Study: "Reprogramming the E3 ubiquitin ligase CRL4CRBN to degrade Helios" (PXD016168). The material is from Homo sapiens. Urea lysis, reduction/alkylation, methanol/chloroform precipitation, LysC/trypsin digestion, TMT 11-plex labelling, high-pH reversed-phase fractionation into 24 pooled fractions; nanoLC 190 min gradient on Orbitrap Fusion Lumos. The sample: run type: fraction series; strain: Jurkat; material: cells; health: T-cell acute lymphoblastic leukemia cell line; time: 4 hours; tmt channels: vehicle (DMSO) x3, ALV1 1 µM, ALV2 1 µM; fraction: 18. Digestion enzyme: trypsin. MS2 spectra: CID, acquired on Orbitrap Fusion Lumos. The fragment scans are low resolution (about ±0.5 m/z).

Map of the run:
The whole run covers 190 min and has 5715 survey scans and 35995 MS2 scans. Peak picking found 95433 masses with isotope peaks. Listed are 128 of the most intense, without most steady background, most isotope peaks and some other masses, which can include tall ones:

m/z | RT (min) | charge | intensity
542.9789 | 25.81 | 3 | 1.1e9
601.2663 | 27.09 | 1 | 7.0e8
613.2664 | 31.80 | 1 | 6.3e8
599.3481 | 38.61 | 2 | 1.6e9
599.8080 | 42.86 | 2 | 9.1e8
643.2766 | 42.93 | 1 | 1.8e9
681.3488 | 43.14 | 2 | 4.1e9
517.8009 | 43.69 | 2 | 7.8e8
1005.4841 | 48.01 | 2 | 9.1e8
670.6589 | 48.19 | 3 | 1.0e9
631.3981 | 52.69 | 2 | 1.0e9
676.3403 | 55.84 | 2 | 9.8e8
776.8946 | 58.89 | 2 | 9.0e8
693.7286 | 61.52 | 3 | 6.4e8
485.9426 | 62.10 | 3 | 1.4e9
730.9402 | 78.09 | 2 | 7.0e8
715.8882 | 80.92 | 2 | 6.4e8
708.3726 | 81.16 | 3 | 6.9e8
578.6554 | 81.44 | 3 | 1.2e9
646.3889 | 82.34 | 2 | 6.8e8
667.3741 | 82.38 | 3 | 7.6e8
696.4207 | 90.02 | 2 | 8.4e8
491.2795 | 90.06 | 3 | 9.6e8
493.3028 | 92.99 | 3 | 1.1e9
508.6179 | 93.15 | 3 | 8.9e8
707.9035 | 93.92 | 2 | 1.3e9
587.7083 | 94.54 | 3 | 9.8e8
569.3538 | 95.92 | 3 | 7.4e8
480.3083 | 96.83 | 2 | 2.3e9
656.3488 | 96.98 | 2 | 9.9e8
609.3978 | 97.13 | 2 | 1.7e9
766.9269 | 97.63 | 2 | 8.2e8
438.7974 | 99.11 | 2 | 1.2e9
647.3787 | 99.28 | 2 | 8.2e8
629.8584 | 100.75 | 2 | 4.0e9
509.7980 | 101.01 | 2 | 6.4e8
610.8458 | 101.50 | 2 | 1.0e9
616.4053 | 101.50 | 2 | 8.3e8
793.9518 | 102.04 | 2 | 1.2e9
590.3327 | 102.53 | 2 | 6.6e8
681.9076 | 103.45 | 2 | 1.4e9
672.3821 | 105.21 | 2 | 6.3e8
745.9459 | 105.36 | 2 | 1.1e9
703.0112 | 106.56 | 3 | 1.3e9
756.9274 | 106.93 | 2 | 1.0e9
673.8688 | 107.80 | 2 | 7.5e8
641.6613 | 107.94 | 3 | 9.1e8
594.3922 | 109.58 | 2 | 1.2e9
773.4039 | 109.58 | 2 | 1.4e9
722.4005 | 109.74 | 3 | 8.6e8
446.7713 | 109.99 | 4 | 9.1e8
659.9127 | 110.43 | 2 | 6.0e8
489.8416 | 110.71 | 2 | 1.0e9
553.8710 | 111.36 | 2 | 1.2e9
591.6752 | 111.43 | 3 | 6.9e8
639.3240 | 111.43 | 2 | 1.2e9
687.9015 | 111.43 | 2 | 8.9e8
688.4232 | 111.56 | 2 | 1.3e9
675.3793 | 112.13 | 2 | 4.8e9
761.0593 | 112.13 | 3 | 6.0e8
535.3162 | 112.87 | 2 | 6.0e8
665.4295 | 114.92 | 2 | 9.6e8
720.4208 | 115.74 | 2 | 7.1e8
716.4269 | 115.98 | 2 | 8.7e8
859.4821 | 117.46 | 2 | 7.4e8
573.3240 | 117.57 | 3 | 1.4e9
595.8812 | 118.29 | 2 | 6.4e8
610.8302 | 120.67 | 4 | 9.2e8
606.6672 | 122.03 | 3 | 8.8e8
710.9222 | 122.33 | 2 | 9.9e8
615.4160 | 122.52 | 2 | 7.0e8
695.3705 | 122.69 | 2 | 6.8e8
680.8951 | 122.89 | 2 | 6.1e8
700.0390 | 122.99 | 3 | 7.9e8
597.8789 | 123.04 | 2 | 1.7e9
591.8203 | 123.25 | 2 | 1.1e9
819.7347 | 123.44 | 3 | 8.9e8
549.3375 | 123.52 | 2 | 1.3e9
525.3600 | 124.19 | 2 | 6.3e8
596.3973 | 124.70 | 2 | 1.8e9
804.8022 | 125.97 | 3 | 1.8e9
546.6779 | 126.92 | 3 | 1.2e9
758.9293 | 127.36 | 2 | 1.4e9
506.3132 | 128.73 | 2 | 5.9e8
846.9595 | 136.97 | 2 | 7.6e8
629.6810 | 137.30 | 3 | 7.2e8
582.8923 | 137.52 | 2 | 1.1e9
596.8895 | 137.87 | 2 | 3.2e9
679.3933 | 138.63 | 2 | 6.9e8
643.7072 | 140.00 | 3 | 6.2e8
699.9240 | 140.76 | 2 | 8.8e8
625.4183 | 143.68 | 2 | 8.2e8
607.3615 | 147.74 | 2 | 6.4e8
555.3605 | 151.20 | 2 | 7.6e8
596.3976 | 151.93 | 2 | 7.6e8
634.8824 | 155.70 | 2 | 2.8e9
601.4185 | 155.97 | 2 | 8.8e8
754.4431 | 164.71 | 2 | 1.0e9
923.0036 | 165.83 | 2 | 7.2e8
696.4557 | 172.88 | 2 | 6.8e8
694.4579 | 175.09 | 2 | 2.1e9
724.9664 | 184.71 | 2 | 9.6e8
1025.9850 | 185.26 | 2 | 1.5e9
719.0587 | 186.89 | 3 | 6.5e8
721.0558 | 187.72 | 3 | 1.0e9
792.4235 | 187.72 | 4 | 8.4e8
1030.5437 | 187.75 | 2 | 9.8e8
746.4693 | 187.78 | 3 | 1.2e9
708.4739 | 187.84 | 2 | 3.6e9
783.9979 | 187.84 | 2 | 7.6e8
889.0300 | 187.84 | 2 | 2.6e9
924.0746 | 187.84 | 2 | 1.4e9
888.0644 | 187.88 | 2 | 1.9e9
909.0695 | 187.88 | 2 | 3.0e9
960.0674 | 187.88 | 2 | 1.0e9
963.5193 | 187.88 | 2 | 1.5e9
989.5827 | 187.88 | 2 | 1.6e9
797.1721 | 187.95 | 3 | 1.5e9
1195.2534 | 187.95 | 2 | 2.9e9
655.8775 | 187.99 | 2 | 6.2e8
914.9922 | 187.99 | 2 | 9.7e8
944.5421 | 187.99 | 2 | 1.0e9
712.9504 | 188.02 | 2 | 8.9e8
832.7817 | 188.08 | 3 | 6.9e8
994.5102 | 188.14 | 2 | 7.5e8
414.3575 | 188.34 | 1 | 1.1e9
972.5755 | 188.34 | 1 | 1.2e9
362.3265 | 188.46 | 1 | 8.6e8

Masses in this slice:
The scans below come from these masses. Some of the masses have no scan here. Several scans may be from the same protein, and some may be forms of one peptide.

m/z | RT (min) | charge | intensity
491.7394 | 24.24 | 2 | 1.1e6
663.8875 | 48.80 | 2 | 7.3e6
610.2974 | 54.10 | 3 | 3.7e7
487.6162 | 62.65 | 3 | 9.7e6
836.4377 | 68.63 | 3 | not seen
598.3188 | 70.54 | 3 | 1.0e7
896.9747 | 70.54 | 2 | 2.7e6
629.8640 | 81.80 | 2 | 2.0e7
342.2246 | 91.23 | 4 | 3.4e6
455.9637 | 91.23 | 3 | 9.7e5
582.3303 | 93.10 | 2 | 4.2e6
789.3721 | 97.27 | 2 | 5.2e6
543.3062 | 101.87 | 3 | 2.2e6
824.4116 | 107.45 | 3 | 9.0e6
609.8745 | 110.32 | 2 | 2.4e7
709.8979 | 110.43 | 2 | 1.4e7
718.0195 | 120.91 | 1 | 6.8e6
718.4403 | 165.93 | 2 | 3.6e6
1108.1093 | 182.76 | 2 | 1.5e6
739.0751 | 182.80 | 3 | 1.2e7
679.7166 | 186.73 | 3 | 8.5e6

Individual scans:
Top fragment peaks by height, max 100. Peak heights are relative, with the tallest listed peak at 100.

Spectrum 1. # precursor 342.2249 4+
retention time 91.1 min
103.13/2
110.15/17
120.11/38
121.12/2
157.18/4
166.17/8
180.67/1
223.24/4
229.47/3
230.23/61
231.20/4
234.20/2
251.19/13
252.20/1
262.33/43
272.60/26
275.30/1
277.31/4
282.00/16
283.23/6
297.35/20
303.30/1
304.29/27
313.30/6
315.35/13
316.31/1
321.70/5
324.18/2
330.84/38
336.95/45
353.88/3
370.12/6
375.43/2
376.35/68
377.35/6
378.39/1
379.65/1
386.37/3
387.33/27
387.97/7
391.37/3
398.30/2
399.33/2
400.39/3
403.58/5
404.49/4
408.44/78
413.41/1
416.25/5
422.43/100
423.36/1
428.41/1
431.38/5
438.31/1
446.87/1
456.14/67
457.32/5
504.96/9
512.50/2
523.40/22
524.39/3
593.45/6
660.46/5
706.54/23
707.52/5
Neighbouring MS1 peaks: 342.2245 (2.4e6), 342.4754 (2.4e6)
Assigned peaks: 376.35: y1, 523.40: y2, 262.33: y2++, 660.46: y3, 387.33: y4++, 456.14: y5++, 304.29: y5+++, 593.45: b3, 297.35: b3++, 706.54: b4, 353.88: b4++, 422.43: b5++, 282.00: b5+++, 315.35: a1, 330.84: y3++ or b6+++, 110.15: immonium H, 120.11: immonium F, 377.35: y1 13C, 524.39: y2 13C, 707.52: b4 13C
Sequences that fit:
- [TMT6plex]-LLHLHFK[TMT6plex]: firm
Protein: Centromere protein X (CENPX, A8MT69)

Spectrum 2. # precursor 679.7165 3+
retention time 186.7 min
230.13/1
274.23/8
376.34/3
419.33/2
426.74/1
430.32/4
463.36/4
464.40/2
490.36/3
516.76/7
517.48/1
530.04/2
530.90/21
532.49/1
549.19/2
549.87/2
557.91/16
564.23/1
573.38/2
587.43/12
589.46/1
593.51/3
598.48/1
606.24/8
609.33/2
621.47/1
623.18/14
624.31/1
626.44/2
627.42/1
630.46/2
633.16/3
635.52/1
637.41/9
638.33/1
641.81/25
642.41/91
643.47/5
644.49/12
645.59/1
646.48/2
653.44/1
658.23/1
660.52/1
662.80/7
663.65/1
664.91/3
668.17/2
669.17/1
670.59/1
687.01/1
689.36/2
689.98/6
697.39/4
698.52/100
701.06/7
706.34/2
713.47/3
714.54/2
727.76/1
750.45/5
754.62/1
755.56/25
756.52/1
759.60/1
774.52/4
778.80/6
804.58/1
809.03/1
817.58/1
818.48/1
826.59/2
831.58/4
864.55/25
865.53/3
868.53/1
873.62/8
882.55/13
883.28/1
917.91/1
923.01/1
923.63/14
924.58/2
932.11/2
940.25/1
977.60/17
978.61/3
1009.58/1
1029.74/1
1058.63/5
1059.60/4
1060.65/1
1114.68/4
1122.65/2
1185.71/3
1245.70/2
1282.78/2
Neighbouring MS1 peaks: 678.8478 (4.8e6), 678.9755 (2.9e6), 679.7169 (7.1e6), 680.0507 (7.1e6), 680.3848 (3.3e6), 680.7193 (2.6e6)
Assigned peaks: 274.23: y2, 490.36: y4, 637.41: y5, 750.45: y6, 864.55: y7, 977.60: y8, 1114.68: y9, 557.91: y9++, 1185.71: y10, 593.51: y10++, 1282.78: y11, 641.81: y11++, 698.52: y12++, 430.32: b2, 642.41: b4, 755.56: b5, 923.63: b7, 530.90: b8++, 587.43: b9++, 644.49: b10++, 701.06: b11++, 774.52: b12++, 882.55: b14++, 873.62: b14-H2O++, 638.33: y5 13C, 643.47: b4 13C, 756.52: b5 13C, 865.53: y7 13C, 924.58: b7 13C, 978.61: y8 13C
Sequences that fit:
- [TMT6plex]-SLPDIPAHLNIFSEVR: firm
Protein: Mediator of RNA polymerase II transcription subunit 14 (MED14, O60244)

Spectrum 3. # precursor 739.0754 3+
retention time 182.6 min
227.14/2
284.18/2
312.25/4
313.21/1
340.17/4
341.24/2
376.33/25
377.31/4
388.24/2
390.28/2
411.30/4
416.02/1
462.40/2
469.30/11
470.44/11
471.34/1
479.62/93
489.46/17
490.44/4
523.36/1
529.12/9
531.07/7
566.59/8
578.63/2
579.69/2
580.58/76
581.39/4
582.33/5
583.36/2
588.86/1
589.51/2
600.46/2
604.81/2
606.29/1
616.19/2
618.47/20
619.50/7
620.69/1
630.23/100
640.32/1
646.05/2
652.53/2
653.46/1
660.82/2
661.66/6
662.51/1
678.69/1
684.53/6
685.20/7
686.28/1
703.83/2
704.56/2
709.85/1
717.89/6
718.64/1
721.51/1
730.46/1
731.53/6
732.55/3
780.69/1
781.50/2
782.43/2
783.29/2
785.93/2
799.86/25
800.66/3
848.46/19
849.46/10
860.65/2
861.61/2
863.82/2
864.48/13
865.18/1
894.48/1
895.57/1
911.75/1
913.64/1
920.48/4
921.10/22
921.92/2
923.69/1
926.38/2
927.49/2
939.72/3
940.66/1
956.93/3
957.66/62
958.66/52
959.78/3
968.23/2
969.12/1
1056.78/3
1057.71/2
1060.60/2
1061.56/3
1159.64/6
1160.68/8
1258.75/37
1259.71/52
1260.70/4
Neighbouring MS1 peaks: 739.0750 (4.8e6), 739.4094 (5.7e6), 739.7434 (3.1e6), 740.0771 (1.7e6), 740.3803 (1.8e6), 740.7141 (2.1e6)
Assigned peaks: 376.33: y1, 489.46: y2, 618.47: y3, 731.53: y4, 860.65: y5, 957.66: y6, 479.62: y6++, 1056.78: y7, 529.12: y7++, 684.53: y10++, 390.28: b1, 848.46: b5, 1060.60: b7, 1159.64: b8, 580.58: b8++, 1258.75: b9, 630.23: b9++, 799.86: b12++, 920.48: b14++, 939.72: y6-H2O, 469.30: b2-H2O, 377.31: y1 13C, 490.44: y2 13C, 619.50: y3 13C, 732.55: y4 13C, 849.46: b5 13C, 940.66: y6-H2O 13C, 1057.71: y7 13C
Sequences that fit:
- [TMT6plex]-C[Carbamidomethyl]PPTYPDVVPEIELK[TMT6plex]: firm
Protein: eIF-2-alpha kinase GCN2 (EIF2AK4, Q9P2K8)

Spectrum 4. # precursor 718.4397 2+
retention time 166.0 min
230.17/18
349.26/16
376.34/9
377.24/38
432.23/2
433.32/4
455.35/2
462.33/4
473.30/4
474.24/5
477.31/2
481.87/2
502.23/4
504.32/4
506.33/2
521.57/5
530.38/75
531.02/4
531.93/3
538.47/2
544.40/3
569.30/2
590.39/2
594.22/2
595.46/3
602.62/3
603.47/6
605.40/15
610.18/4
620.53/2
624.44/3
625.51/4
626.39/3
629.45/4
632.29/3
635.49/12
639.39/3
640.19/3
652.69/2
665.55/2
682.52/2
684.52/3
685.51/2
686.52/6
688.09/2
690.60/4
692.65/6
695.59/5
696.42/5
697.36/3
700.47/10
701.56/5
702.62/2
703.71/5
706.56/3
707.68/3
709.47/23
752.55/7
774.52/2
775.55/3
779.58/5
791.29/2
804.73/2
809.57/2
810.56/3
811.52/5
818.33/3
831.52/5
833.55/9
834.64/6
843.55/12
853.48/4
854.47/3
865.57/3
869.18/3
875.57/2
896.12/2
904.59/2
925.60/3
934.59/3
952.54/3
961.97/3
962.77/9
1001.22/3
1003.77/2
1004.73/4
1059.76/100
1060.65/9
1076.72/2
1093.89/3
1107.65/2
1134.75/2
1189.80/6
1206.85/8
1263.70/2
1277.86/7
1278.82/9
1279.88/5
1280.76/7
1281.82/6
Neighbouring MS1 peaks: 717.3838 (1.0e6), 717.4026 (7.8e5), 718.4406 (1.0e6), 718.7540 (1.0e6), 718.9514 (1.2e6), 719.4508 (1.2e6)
Assigned peaks: 376.34: y1, 504.32: y2, 605.40: y3, 752.55: y4, 865.57: y5, 962.77: y6, 1059.76: y7, 530.38: y7++, 377.24: b1, 684.52: b4, 831.52: b5, 349.26: a1, 904.59: a6, 709.47: p-H2O++
Sequences that fit:
- [TMT6plex]-FPPLFTQK[TMT6plex]: firm
Protein: Eukaryotic translation initiation factor 2-alpha kinase 3 (EIF2AK3, Q9NZJ5)

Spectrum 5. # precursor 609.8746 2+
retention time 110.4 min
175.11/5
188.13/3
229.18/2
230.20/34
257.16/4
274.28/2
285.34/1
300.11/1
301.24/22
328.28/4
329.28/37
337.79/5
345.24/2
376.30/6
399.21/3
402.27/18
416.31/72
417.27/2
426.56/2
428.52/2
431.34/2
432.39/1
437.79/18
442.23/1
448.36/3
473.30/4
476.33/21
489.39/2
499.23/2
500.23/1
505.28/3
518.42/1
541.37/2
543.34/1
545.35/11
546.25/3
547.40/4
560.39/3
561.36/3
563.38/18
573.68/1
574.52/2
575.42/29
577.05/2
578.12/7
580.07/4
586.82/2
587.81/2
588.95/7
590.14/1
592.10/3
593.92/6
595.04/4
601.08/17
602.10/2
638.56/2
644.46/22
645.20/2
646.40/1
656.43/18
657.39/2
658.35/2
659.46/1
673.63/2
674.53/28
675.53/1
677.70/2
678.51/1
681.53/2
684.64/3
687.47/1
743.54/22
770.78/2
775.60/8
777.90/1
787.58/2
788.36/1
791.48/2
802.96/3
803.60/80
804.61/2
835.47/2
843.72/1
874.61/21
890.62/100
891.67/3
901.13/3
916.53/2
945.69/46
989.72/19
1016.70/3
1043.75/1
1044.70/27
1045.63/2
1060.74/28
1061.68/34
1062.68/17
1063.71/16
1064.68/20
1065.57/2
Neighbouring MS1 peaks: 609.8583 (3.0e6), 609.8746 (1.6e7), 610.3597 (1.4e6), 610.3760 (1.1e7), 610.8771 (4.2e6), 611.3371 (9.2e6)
Assigned peaks: 175.11: y1, 345.24: y3, 416.31: y4, 545.35: y5, 644.46: y6, 743.54: y7, 890.62: y8, 329.28: b1, 476.33: b2, 575.42: b3, 674.53: b4, 803.60: b5, 874.61: b6, 945.69: b7, 1044.70: b8, 257.16: y2-NH3, 328.28: y3-NH3, 656.43: b4-H2O, 301.24: a1, 448.36: a2, 547.40: a3, 775.60: a5, 1016.70: a8, 601.08: p-H2O++, 417.27: y4 13C, 546.25: y5 13C, 657.39: b4-H2O 13C, 675.53: b4 13C, 804.61: b5 13C, 891.67: y8 13C, 1045.63: b8 13C
Sequences that fit:
- [TMT6plex]-VFVVEAAVR: firm
Protein: Centromere protein X (CENPX, A8MT69)

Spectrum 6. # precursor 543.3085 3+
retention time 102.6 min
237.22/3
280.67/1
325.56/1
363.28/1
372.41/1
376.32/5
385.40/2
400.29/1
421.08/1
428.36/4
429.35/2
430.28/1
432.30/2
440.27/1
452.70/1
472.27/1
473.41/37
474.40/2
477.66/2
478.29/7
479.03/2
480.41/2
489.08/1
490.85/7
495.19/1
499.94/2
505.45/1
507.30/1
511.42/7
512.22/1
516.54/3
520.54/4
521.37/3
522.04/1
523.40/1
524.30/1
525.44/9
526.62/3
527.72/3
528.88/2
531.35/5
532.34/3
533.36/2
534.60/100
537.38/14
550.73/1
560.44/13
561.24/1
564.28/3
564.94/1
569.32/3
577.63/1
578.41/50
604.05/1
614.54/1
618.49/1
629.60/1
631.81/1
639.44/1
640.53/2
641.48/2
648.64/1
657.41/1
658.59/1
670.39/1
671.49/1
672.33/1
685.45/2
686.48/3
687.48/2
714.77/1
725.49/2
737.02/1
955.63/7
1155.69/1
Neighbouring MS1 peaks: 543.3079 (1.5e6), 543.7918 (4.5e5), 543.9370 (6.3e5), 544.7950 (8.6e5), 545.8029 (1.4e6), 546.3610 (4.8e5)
Assigned peaks: 376.32: y1, 473.41: y2, 237.22: y2++, 560.44: y3, 432.30: b2, 725.49: b5, 955.63: b7, 478.29: b7++, 534.60: b8++, 578.41: b9++, 511.42: b3-H2O, 569.32: b9-H2O++, 537.38: p-H2O+++, 474.40: y2 13C, 561.24: y3 13C
Sequences that fit:
- [TMT6plex]-MAPPVDDLSPK[TMT6plex]: firm
Protein: PHD finger protein 3 (PHF3, Q92576)

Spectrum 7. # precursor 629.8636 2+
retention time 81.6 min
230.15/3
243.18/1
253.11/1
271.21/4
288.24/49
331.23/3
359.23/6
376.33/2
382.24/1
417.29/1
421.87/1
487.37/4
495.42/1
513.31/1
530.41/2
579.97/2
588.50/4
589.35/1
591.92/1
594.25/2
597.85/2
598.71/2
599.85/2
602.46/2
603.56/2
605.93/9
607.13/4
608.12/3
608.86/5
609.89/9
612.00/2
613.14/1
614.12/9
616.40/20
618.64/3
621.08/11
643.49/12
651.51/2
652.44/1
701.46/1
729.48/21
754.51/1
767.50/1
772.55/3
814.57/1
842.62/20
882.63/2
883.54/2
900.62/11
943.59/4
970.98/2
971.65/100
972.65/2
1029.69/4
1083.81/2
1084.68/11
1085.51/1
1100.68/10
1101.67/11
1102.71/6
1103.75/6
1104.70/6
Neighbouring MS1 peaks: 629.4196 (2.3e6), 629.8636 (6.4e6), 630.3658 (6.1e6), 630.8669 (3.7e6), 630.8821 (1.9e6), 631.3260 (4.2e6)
Assigned peaks: 288.24: y2, 643.49: y5, 772.55: y6, 900.62: y7, 359.23: b1, 487.37: b2, 616.40: b3, 729.48: b4, 842.62: b5, 971.65: b6, 1084.68: b7, 271.21: y2-NH3, 883.54: y7-NH3, 331.23: a1, 588.50: a3, 943.59: a6, 621.08: p-H2O++, 972.65: b6 13C, 1085.51: b7 13C
Sequences that fit:
- [TMT6plex]-EQEILELR: firm
Protein: Centrosome-associated protein CEP250 (CEP250, Q9BV73)

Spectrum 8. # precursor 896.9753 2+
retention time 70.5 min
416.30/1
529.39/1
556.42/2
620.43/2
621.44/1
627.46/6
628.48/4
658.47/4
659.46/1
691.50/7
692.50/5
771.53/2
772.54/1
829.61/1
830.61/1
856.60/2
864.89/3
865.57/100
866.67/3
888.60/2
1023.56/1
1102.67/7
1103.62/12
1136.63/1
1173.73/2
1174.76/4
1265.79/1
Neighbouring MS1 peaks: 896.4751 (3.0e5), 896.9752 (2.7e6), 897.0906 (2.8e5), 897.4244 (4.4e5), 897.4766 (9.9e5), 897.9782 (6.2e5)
Assigned peaks: 620.43: y3, 691.50: y4, 416.30: b2, 529.39: b3, 658.47: b4, 771.53: b5, 1102.67: b8, 1173.73: b9, 659.46: b4 13C, 772.54: b5 13C
Sequences that fit:
- [TMT6plex]-GEIEIESDAPM[Oxidation]K[TMT6plex]: good
Protein: PHD finger protein 3 (PHF3, Q92576)

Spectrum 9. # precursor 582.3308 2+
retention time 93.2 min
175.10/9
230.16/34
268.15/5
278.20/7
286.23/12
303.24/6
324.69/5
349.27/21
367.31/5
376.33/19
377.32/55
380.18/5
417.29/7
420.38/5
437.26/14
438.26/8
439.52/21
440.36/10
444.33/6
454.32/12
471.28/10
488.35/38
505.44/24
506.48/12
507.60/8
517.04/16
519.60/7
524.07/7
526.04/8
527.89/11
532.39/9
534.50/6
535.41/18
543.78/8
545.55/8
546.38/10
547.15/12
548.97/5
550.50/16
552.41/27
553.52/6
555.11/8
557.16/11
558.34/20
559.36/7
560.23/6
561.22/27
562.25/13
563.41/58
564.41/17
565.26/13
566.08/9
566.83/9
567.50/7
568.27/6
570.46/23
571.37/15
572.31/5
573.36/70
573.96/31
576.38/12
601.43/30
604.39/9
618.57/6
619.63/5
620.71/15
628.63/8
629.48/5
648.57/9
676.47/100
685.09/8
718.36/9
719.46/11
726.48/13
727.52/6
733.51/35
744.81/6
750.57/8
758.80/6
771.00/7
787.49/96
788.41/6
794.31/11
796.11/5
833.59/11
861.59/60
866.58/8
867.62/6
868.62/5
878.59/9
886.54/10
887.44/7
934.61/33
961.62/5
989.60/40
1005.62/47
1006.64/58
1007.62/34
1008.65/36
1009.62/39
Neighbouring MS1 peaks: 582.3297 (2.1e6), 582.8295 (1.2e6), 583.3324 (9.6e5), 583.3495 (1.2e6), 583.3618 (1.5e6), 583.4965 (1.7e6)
Assigned peaks: 175.10: y1, 303.24: y2, 488.35: y4, 601.43: y5, 787.49: y6, 377.32: b1, 563.41: b2, 676.47: b3, 733.51: b4, 861.59: b5, 989.60: b6, 286.23: y2-NH3, 471.28: y4-NH3, 349.27: a1, 535.41: a2, 648.57: a3, 833.59: a5, 961.62: a6, 573.36: p-H2O++, 564.41: b2 13C, 788.41: y6 13C
Sequences that fit:
- [TMT6plex]-FWLGQQR: firm
Protein: Mediator of RNA polymerase II transcription subunit 14 (MED14, O60244)

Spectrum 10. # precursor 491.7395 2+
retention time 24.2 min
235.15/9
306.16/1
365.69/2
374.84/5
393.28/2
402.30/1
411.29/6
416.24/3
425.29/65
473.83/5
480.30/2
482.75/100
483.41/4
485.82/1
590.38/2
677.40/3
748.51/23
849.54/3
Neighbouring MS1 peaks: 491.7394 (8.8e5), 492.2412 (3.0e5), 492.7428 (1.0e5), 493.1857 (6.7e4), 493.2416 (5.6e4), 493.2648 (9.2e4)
Assigned peaks: 235.15: y2, 306.16: y3, 393.28: y4, 480.30: y5, 590.38: b3, 677.40: b4, 748.51: b5, 849.54: b6, 482.75: p-H2O++
Sequences that fit:
- [TMT6plex]-C[Carbamidomethyl]LSSATD: firm
Protein: Protein transport protein Sec31A (SEC31A, O94979)

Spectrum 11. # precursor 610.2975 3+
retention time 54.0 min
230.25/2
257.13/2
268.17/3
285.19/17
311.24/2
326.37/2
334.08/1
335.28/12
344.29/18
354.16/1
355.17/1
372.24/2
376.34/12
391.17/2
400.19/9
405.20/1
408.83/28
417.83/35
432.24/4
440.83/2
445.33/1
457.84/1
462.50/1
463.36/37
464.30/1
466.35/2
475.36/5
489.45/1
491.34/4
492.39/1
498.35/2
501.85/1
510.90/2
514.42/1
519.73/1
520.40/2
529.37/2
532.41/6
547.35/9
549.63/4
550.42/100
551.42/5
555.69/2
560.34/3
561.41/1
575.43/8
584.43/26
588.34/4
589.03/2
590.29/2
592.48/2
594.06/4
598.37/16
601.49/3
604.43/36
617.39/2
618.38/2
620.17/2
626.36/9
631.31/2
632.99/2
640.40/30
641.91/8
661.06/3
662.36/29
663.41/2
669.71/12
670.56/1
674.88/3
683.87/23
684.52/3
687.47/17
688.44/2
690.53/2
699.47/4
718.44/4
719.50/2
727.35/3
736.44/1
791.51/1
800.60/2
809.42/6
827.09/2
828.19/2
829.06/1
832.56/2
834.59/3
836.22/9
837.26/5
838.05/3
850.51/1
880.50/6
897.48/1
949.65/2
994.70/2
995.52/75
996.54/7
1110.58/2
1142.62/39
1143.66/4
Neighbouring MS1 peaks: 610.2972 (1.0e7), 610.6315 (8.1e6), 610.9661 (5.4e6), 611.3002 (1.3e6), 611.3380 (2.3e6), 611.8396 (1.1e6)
Assigned peaks: 376.34: y1, 463.36: y2, 550.42: y3, 687.47: y4, 344.29: y4++, 834.59: y5, 417.83: y5++, 475.36: y6++, 584.43: y8++, 641.91: y9++, 699.47: y10++, 547.35: b3, 662.36: b4, 809.42: b5, 880.50: b6, 440.83: b6++, 995.52: b7, 498.35: b7++, 1142.62: b8, 640.40: b9++, 683.87: b10++, 727.35: b11++, 532.41: y3-H2O, 575.43: y8-H2O++, 674.88: b10-H2O++, 604.43: p-H2O+++, 464.30: y2 13C, 551.42: y3 13C, 663.41: b4 13C, 688.44: y4 13C, 996.54: b7 13C, 1143.66: b8 13C
Sequences that fit:
- [TMT6plex]-SDDDFADFHSSK[TMT6plex]: firm
Protein: Synergin gamma (SYNRG, Q9UMZ2)

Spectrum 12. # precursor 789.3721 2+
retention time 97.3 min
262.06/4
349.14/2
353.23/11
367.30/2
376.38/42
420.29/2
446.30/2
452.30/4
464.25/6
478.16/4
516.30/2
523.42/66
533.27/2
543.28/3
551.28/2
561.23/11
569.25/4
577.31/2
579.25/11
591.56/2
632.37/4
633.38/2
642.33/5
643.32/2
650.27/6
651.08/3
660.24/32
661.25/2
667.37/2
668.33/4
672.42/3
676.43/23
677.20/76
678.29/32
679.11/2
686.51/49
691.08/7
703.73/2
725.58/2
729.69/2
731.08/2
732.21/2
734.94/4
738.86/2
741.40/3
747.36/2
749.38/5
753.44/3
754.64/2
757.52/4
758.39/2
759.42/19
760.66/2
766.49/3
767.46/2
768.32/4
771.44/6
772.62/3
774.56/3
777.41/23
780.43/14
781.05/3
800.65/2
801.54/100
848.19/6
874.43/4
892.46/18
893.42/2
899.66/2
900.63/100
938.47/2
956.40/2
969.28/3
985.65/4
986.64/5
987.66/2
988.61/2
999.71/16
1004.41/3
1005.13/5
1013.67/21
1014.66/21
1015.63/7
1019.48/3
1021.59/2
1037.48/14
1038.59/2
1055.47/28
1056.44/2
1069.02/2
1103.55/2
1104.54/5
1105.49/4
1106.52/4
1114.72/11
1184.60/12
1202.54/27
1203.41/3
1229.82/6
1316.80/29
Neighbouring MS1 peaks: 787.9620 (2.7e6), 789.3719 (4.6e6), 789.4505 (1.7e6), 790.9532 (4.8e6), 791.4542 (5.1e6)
Assigned peaks: 376.38: y1, 523.42: y2, 686.51: y3, 801.54: y4, 900.63: y5, 999.71: y6, 1114.72: y7, 1229.82: y8, 1316.80: y9, 464.25: b4, 579.25: b5, 777.41: b7, 892.46: b8, 1055.47: b9, 1202.54: b10, 561.23: b5-H2O, 660.24: b6-H2O, 759.42: b7-H2O, 874.43: b8-H2O, 1037.48: b9-H2O, 1184.60: b10-H2O, 551.28: a5, 749.38: a7, 780.43: p-H2O++, 661.25: b6-H2O 13C, 893.42: b8 13C, 1038.59: b9-H2O 13C, 1056.44: b9 13C, 1203.41: b10 13C
Sequences that fit:
- TC[Carbamidomethyl]SDDVVDYFK[TMT6plex]: firm
Protein: 28S rRNA (cytosine-C(5))-methyltransferase (NSUN5, Q96P11)

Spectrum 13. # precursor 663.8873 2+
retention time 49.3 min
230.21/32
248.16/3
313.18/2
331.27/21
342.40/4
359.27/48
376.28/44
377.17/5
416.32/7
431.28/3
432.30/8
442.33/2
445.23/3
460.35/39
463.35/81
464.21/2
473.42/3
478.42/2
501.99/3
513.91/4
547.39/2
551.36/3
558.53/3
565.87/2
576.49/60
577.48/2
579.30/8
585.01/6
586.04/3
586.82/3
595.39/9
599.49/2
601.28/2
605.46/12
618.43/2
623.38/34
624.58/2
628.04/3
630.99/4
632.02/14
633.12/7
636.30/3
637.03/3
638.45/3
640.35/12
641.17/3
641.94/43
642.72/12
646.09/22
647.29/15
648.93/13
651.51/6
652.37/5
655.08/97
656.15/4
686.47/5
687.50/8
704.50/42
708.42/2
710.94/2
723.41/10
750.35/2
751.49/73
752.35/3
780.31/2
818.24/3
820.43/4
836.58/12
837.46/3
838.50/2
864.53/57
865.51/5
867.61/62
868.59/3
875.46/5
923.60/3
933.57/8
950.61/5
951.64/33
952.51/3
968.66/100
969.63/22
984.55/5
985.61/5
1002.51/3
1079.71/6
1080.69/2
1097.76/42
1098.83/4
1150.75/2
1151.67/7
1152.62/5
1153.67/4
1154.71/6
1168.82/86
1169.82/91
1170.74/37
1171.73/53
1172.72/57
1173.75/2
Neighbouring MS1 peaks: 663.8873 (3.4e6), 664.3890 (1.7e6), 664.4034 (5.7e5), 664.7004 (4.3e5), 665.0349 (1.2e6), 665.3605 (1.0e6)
Assigned peaks: 376.28: y1, 463.35: y2, 576.49: y3, 704.50: y4, 867.61: y5, 968.66: y6, 359.27: b1, 460.35: b2, 623.38: b3, 751.49: b4, 864.53: b5, 951.64: b6, 558.53: y3-H2O, 686.47: y4-H2O, 687.50: y4-NH3, 950.61: y6-H2O, 442.33: b2-H2O, 605.46: b3-H2O, 933.57: b6-H2O, 331.27: a1, 432.30: a2, 595.39: a3, 723.41: a4, 836.58: a5, 923.60: a6, 655.08: p-H2O++, 377.17: y1 13C, 464.21: y2 13C, 577.48: y3 13C, 624.58: b3 13C, 752.35: b4 13C, 865.51: b5 13C, 868.59: y5 13C, 952.51: b6 13C, 969.63: y6 13C
Sequences that fit:
- [TMT6plex]-ETYQLSK[TMT6plex]: firm
Protein: WD repeat and coiled-coil-containing protein (WDCP, Q9H6R7)

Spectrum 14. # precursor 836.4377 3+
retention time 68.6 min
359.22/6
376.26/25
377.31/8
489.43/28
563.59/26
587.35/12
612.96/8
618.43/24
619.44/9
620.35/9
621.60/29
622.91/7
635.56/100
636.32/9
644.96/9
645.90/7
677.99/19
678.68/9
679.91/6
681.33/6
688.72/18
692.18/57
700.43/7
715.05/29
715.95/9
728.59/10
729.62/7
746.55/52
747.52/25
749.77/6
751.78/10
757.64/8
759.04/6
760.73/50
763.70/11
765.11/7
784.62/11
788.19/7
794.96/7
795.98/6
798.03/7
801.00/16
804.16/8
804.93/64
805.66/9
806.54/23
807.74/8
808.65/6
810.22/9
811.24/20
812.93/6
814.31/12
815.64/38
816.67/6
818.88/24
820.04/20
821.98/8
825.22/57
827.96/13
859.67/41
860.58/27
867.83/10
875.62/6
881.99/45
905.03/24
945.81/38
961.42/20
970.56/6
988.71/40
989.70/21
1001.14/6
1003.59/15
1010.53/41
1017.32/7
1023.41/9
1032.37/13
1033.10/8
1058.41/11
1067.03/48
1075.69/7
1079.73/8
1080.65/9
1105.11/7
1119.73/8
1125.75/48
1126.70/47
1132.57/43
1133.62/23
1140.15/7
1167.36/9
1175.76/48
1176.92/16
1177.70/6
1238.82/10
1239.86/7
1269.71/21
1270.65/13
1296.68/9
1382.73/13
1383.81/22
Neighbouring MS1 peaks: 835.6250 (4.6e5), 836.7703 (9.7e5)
Assigned peaks: 376.26: y1, 489.43: y2, 618.43: y3, 746.55: y4, 859.67: y5, 988.71: y6, 1125.75: y7, 563.59: y7++, 1238.82: y8, 688.72: y9++, 961.42: y13++, 359.22: b1, 587.35: b3, 875.62: b5, 1003.59: b6, 1132.57: b7, 1269.71: b8, 635.56: b8++, 1382.73: b9, 692.18: b9++, 760.73: b10++, 825.22: b11++, 945.81: b13++, 970.56: y6-H2O, 1001.14: b14-H2O++, 377.31: y1 13C, 619.44: y3 13C, 860.58: y5 13C, 989.70: y6 13C, 1133.62: b7 13C, 1239.86: y8 13C, 1270.65: b8 13C
Sequences that fit:
- [TMT6plex]-EVEC[Carbamidomethyl]QQEHIHELQELK[TMT6plex]: firm
Protein: Centrosome-associated protein CEP250 (CEP250, Q9BV73)

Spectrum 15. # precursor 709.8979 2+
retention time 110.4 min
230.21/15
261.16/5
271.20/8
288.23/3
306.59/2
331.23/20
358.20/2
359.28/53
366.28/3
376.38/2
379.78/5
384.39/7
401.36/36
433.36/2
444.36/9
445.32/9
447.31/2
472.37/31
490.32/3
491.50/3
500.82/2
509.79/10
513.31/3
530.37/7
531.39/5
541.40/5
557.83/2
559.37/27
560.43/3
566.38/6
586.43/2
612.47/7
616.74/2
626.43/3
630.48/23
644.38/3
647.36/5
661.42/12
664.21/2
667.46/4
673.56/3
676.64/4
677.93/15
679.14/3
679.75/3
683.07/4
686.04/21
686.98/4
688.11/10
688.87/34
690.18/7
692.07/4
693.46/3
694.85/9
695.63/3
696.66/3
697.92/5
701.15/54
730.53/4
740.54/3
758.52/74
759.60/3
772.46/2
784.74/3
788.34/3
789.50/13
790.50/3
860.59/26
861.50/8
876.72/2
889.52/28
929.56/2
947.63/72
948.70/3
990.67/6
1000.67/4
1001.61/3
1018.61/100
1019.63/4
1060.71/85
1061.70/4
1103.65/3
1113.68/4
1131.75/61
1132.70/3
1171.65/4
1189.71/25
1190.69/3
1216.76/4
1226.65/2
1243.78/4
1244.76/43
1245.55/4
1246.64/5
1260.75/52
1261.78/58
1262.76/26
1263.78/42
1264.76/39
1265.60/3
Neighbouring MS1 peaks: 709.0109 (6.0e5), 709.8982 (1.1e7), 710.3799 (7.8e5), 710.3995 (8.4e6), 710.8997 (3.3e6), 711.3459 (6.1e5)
Assigned peaks: 288.23: y2, 401.36: y3, 530.37: y4, 661.42: y5, 789.50: y6, 860.59: y7, 947.63: y8, 1060.71: y9, 359.28: b1, 472.37: b2, 559.37: b3, 630.48: b4, 758.52: b5, 889.52: b6, 1018.61: b7, 1131.75: b8, 1244.76: b9, 271.20: y2-NH3, 384.39: y3-NH3, 772.46: y6-NH3, 929.56: y8-H2O, 541.40: b3-H2O, 612.47: b4-H2O, 740.54: b5-H2O, 1000.67: b7-H2O, 1113.68: b8-H2O, 444.36: a2, 730.53: a5, 1103.65: a8, 1216.76: a9, 331.23: a1 or y5++, 701.15: p-H2O++, 560.43: b3 13C, 759.60: b5 13C, 790.50: y6 13C, 861.50: y7 13C, 948.70: y8 13C, 1019.63: b7 13C, 1061.70: y9 13C, 1132.70: b8 13C
Sequences that fit:
- [TMT6plex]-ELSAQMELLR: firm
Protein: Centrosome-associated protein CEP250 (CEP250, Q9BV73)

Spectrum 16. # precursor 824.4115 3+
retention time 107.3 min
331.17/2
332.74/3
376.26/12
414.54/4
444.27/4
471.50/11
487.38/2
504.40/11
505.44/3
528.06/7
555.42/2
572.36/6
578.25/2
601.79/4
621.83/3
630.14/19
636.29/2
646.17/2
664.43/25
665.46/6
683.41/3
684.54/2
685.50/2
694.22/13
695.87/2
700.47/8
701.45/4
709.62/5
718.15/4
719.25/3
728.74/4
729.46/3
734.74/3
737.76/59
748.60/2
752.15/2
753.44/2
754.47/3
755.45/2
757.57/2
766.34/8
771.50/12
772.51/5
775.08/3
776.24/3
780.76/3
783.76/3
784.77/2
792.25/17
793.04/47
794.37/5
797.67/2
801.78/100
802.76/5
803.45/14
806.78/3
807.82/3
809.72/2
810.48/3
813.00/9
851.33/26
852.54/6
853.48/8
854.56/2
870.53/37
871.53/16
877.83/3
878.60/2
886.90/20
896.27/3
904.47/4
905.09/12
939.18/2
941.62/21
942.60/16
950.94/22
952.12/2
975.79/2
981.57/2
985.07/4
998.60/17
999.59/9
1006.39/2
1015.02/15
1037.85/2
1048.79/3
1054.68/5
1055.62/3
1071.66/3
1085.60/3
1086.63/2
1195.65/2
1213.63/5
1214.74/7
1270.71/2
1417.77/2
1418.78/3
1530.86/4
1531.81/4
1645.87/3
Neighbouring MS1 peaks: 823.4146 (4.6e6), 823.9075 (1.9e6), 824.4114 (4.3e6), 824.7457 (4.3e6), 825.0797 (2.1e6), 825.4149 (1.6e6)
Assigned peaks: 376.26: y1, 504.40: y2, 664.43: y3, 332.74: y3++, 941.62: y5, 471.50: y5++, 1054.68: y6, 630.14: y8++, 694.22: y9++, 737.76: y10++, 801.78: y11++, 851.33: y12++, 886.90: y13++, 950.94: y14++, 331.17: b3, 444.27: b4, 572.36: b5, 771.50: b7, 870.53: b8, 998.60: b9, 1085.60: b10, 1213.63: b11, 1270.71: b12, 1417.77: b13, 709.62: b13++, 1530.86: b14, 487.38: y2-NH3, 810.48: y4-NH3, 683.41: b6-NH3, 753.44: b7-H2O, 754.47: b7-NH3, 853.48: b8-NH3, 981.57: b9-NH3, 700.47: b6 or b13-H2O++, 505.44: y2 13C, 665.46: y3 13C, 755.45: b7-NH3 13C, 772.51: b7 13C, 854.56: b8-NH3 13C, 871.53: b8 13C, 942.60: y5 13C, 999.59: b9 13C, 1055.62: y6 13C, 1531.81: b14 13C
Sequences that fit:
- SDQLQQAVQSQGFINYC[Carbamidomethyl]QK[TMT6plex]: firm
Protein: Protein transport protein Sec31A (SEC31A, O94979)

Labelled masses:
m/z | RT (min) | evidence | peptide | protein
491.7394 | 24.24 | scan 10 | [TMT6plex]-C[Carbamidomethyl]LSSATD | SEC31A
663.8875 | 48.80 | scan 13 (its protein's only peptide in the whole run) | [TMT6plex]-ETYQLSK[TMT6plex] | WDCP (rests on one peptide)
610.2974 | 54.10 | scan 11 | [TMT6plex]-SDDDFADFHSSK[TMT6plex] | SYNRG
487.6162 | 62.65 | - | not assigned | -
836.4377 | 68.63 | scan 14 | [TMT6plex]-EVEC[Carbamidomethyl]QQEHIHELQELK[TMT6plex] | CEP250
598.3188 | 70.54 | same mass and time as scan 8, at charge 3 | [TMT6plex]-GEIEIESDAPM[Oxidation]K[TMT6plex] | PHF3
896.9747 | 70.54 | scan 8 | [TMT6plex]-GEIEIESDAPM[Oxidation]K[TMT6plex] | PHF3
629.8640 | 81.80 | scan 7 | [TMT6plex]-EQEILELR | CEP250
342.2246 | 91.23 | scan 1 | [TMT6plex]-LLHLHFK[TMT6plex] | CENPX
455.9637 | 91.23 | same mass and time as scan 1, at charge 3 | [TMT6plex]-LLHLHFK[TMT6plex] | CENPX
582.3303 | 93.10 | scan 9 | [TMT6plex]-FWLGQQR | MED14
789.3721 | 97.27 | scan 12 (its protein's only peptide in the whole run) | TC[Carbamidomethyl]SDDVVDYFK[TMT6plex] | NSUN5 (rests on one peptide)
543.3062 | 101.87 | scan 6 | [TMT6plex]-MAPPVDDLSPK[TMT6plex] | PHF3
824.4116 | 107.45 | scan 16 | SDQLQQAVQSQGFINYC[Carbamidomethyl]QK[TMT6plex] | SEC31A
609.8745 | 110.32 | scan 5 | [TMT6plex]-VFVVEAAVR | CENPX
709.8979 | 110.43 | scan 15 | [TMT6plex]-ELSAQMELLR | CEP250
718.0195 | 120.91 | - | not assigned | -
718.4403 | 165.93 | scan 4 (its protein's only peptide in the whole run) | [TMT6plex]-FPPLFTQK[TMT6plex] | EIF2AK3 (rests on one peptide)
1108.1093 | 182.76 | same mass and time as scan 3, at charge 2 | [TMT6plex]-C[Carbamidomethyl]PPTYPDVVPEIELK[TMT6plex] | EIF2AK4
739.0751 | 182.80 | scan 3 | [TMT6plex]-C[Carbamidomethyl]PPTYPDVVPEIELK[TMT6plex] | EIF2AK4
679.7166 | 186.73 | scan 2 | [TMT6plex]-SLPDIPAHLNIFSEVR | MED14

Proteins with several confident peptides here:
- Scans 1 and 5: 2 peptides of Centromere protein X (CENPX, A8MT69). These scans cover residues 18-24 and 44-52 of its 81 residues.
- Scans 2 and 9: 2 peptides of Mediator of RNA polymerase II transcription subunit 14 (MED14, O60244). These scans cover residues 498-504 and 786-801 of its 1454 residues.
- Scans 6 and 8: 2 peptides of PHD finger protein 3 (PHF3, Q92576). These scans cover residues 1057-1068 and 1125-1135 of its 2039 residues.
- Scans 7, 14 and 15: 3 peptides of Centrosome-associated protein CEP250 (CEP250, Q9BV73). These scans cover residues 1098-1107, 1737-1752 and 2107-2114 of its 2442 residues.
- Scans 10 and 16: 2 peptides of Protein transport protein Sec31A (SEC31A, O94979). These scans cover residues 442-460 and 1130-1136 of its 1220 residues.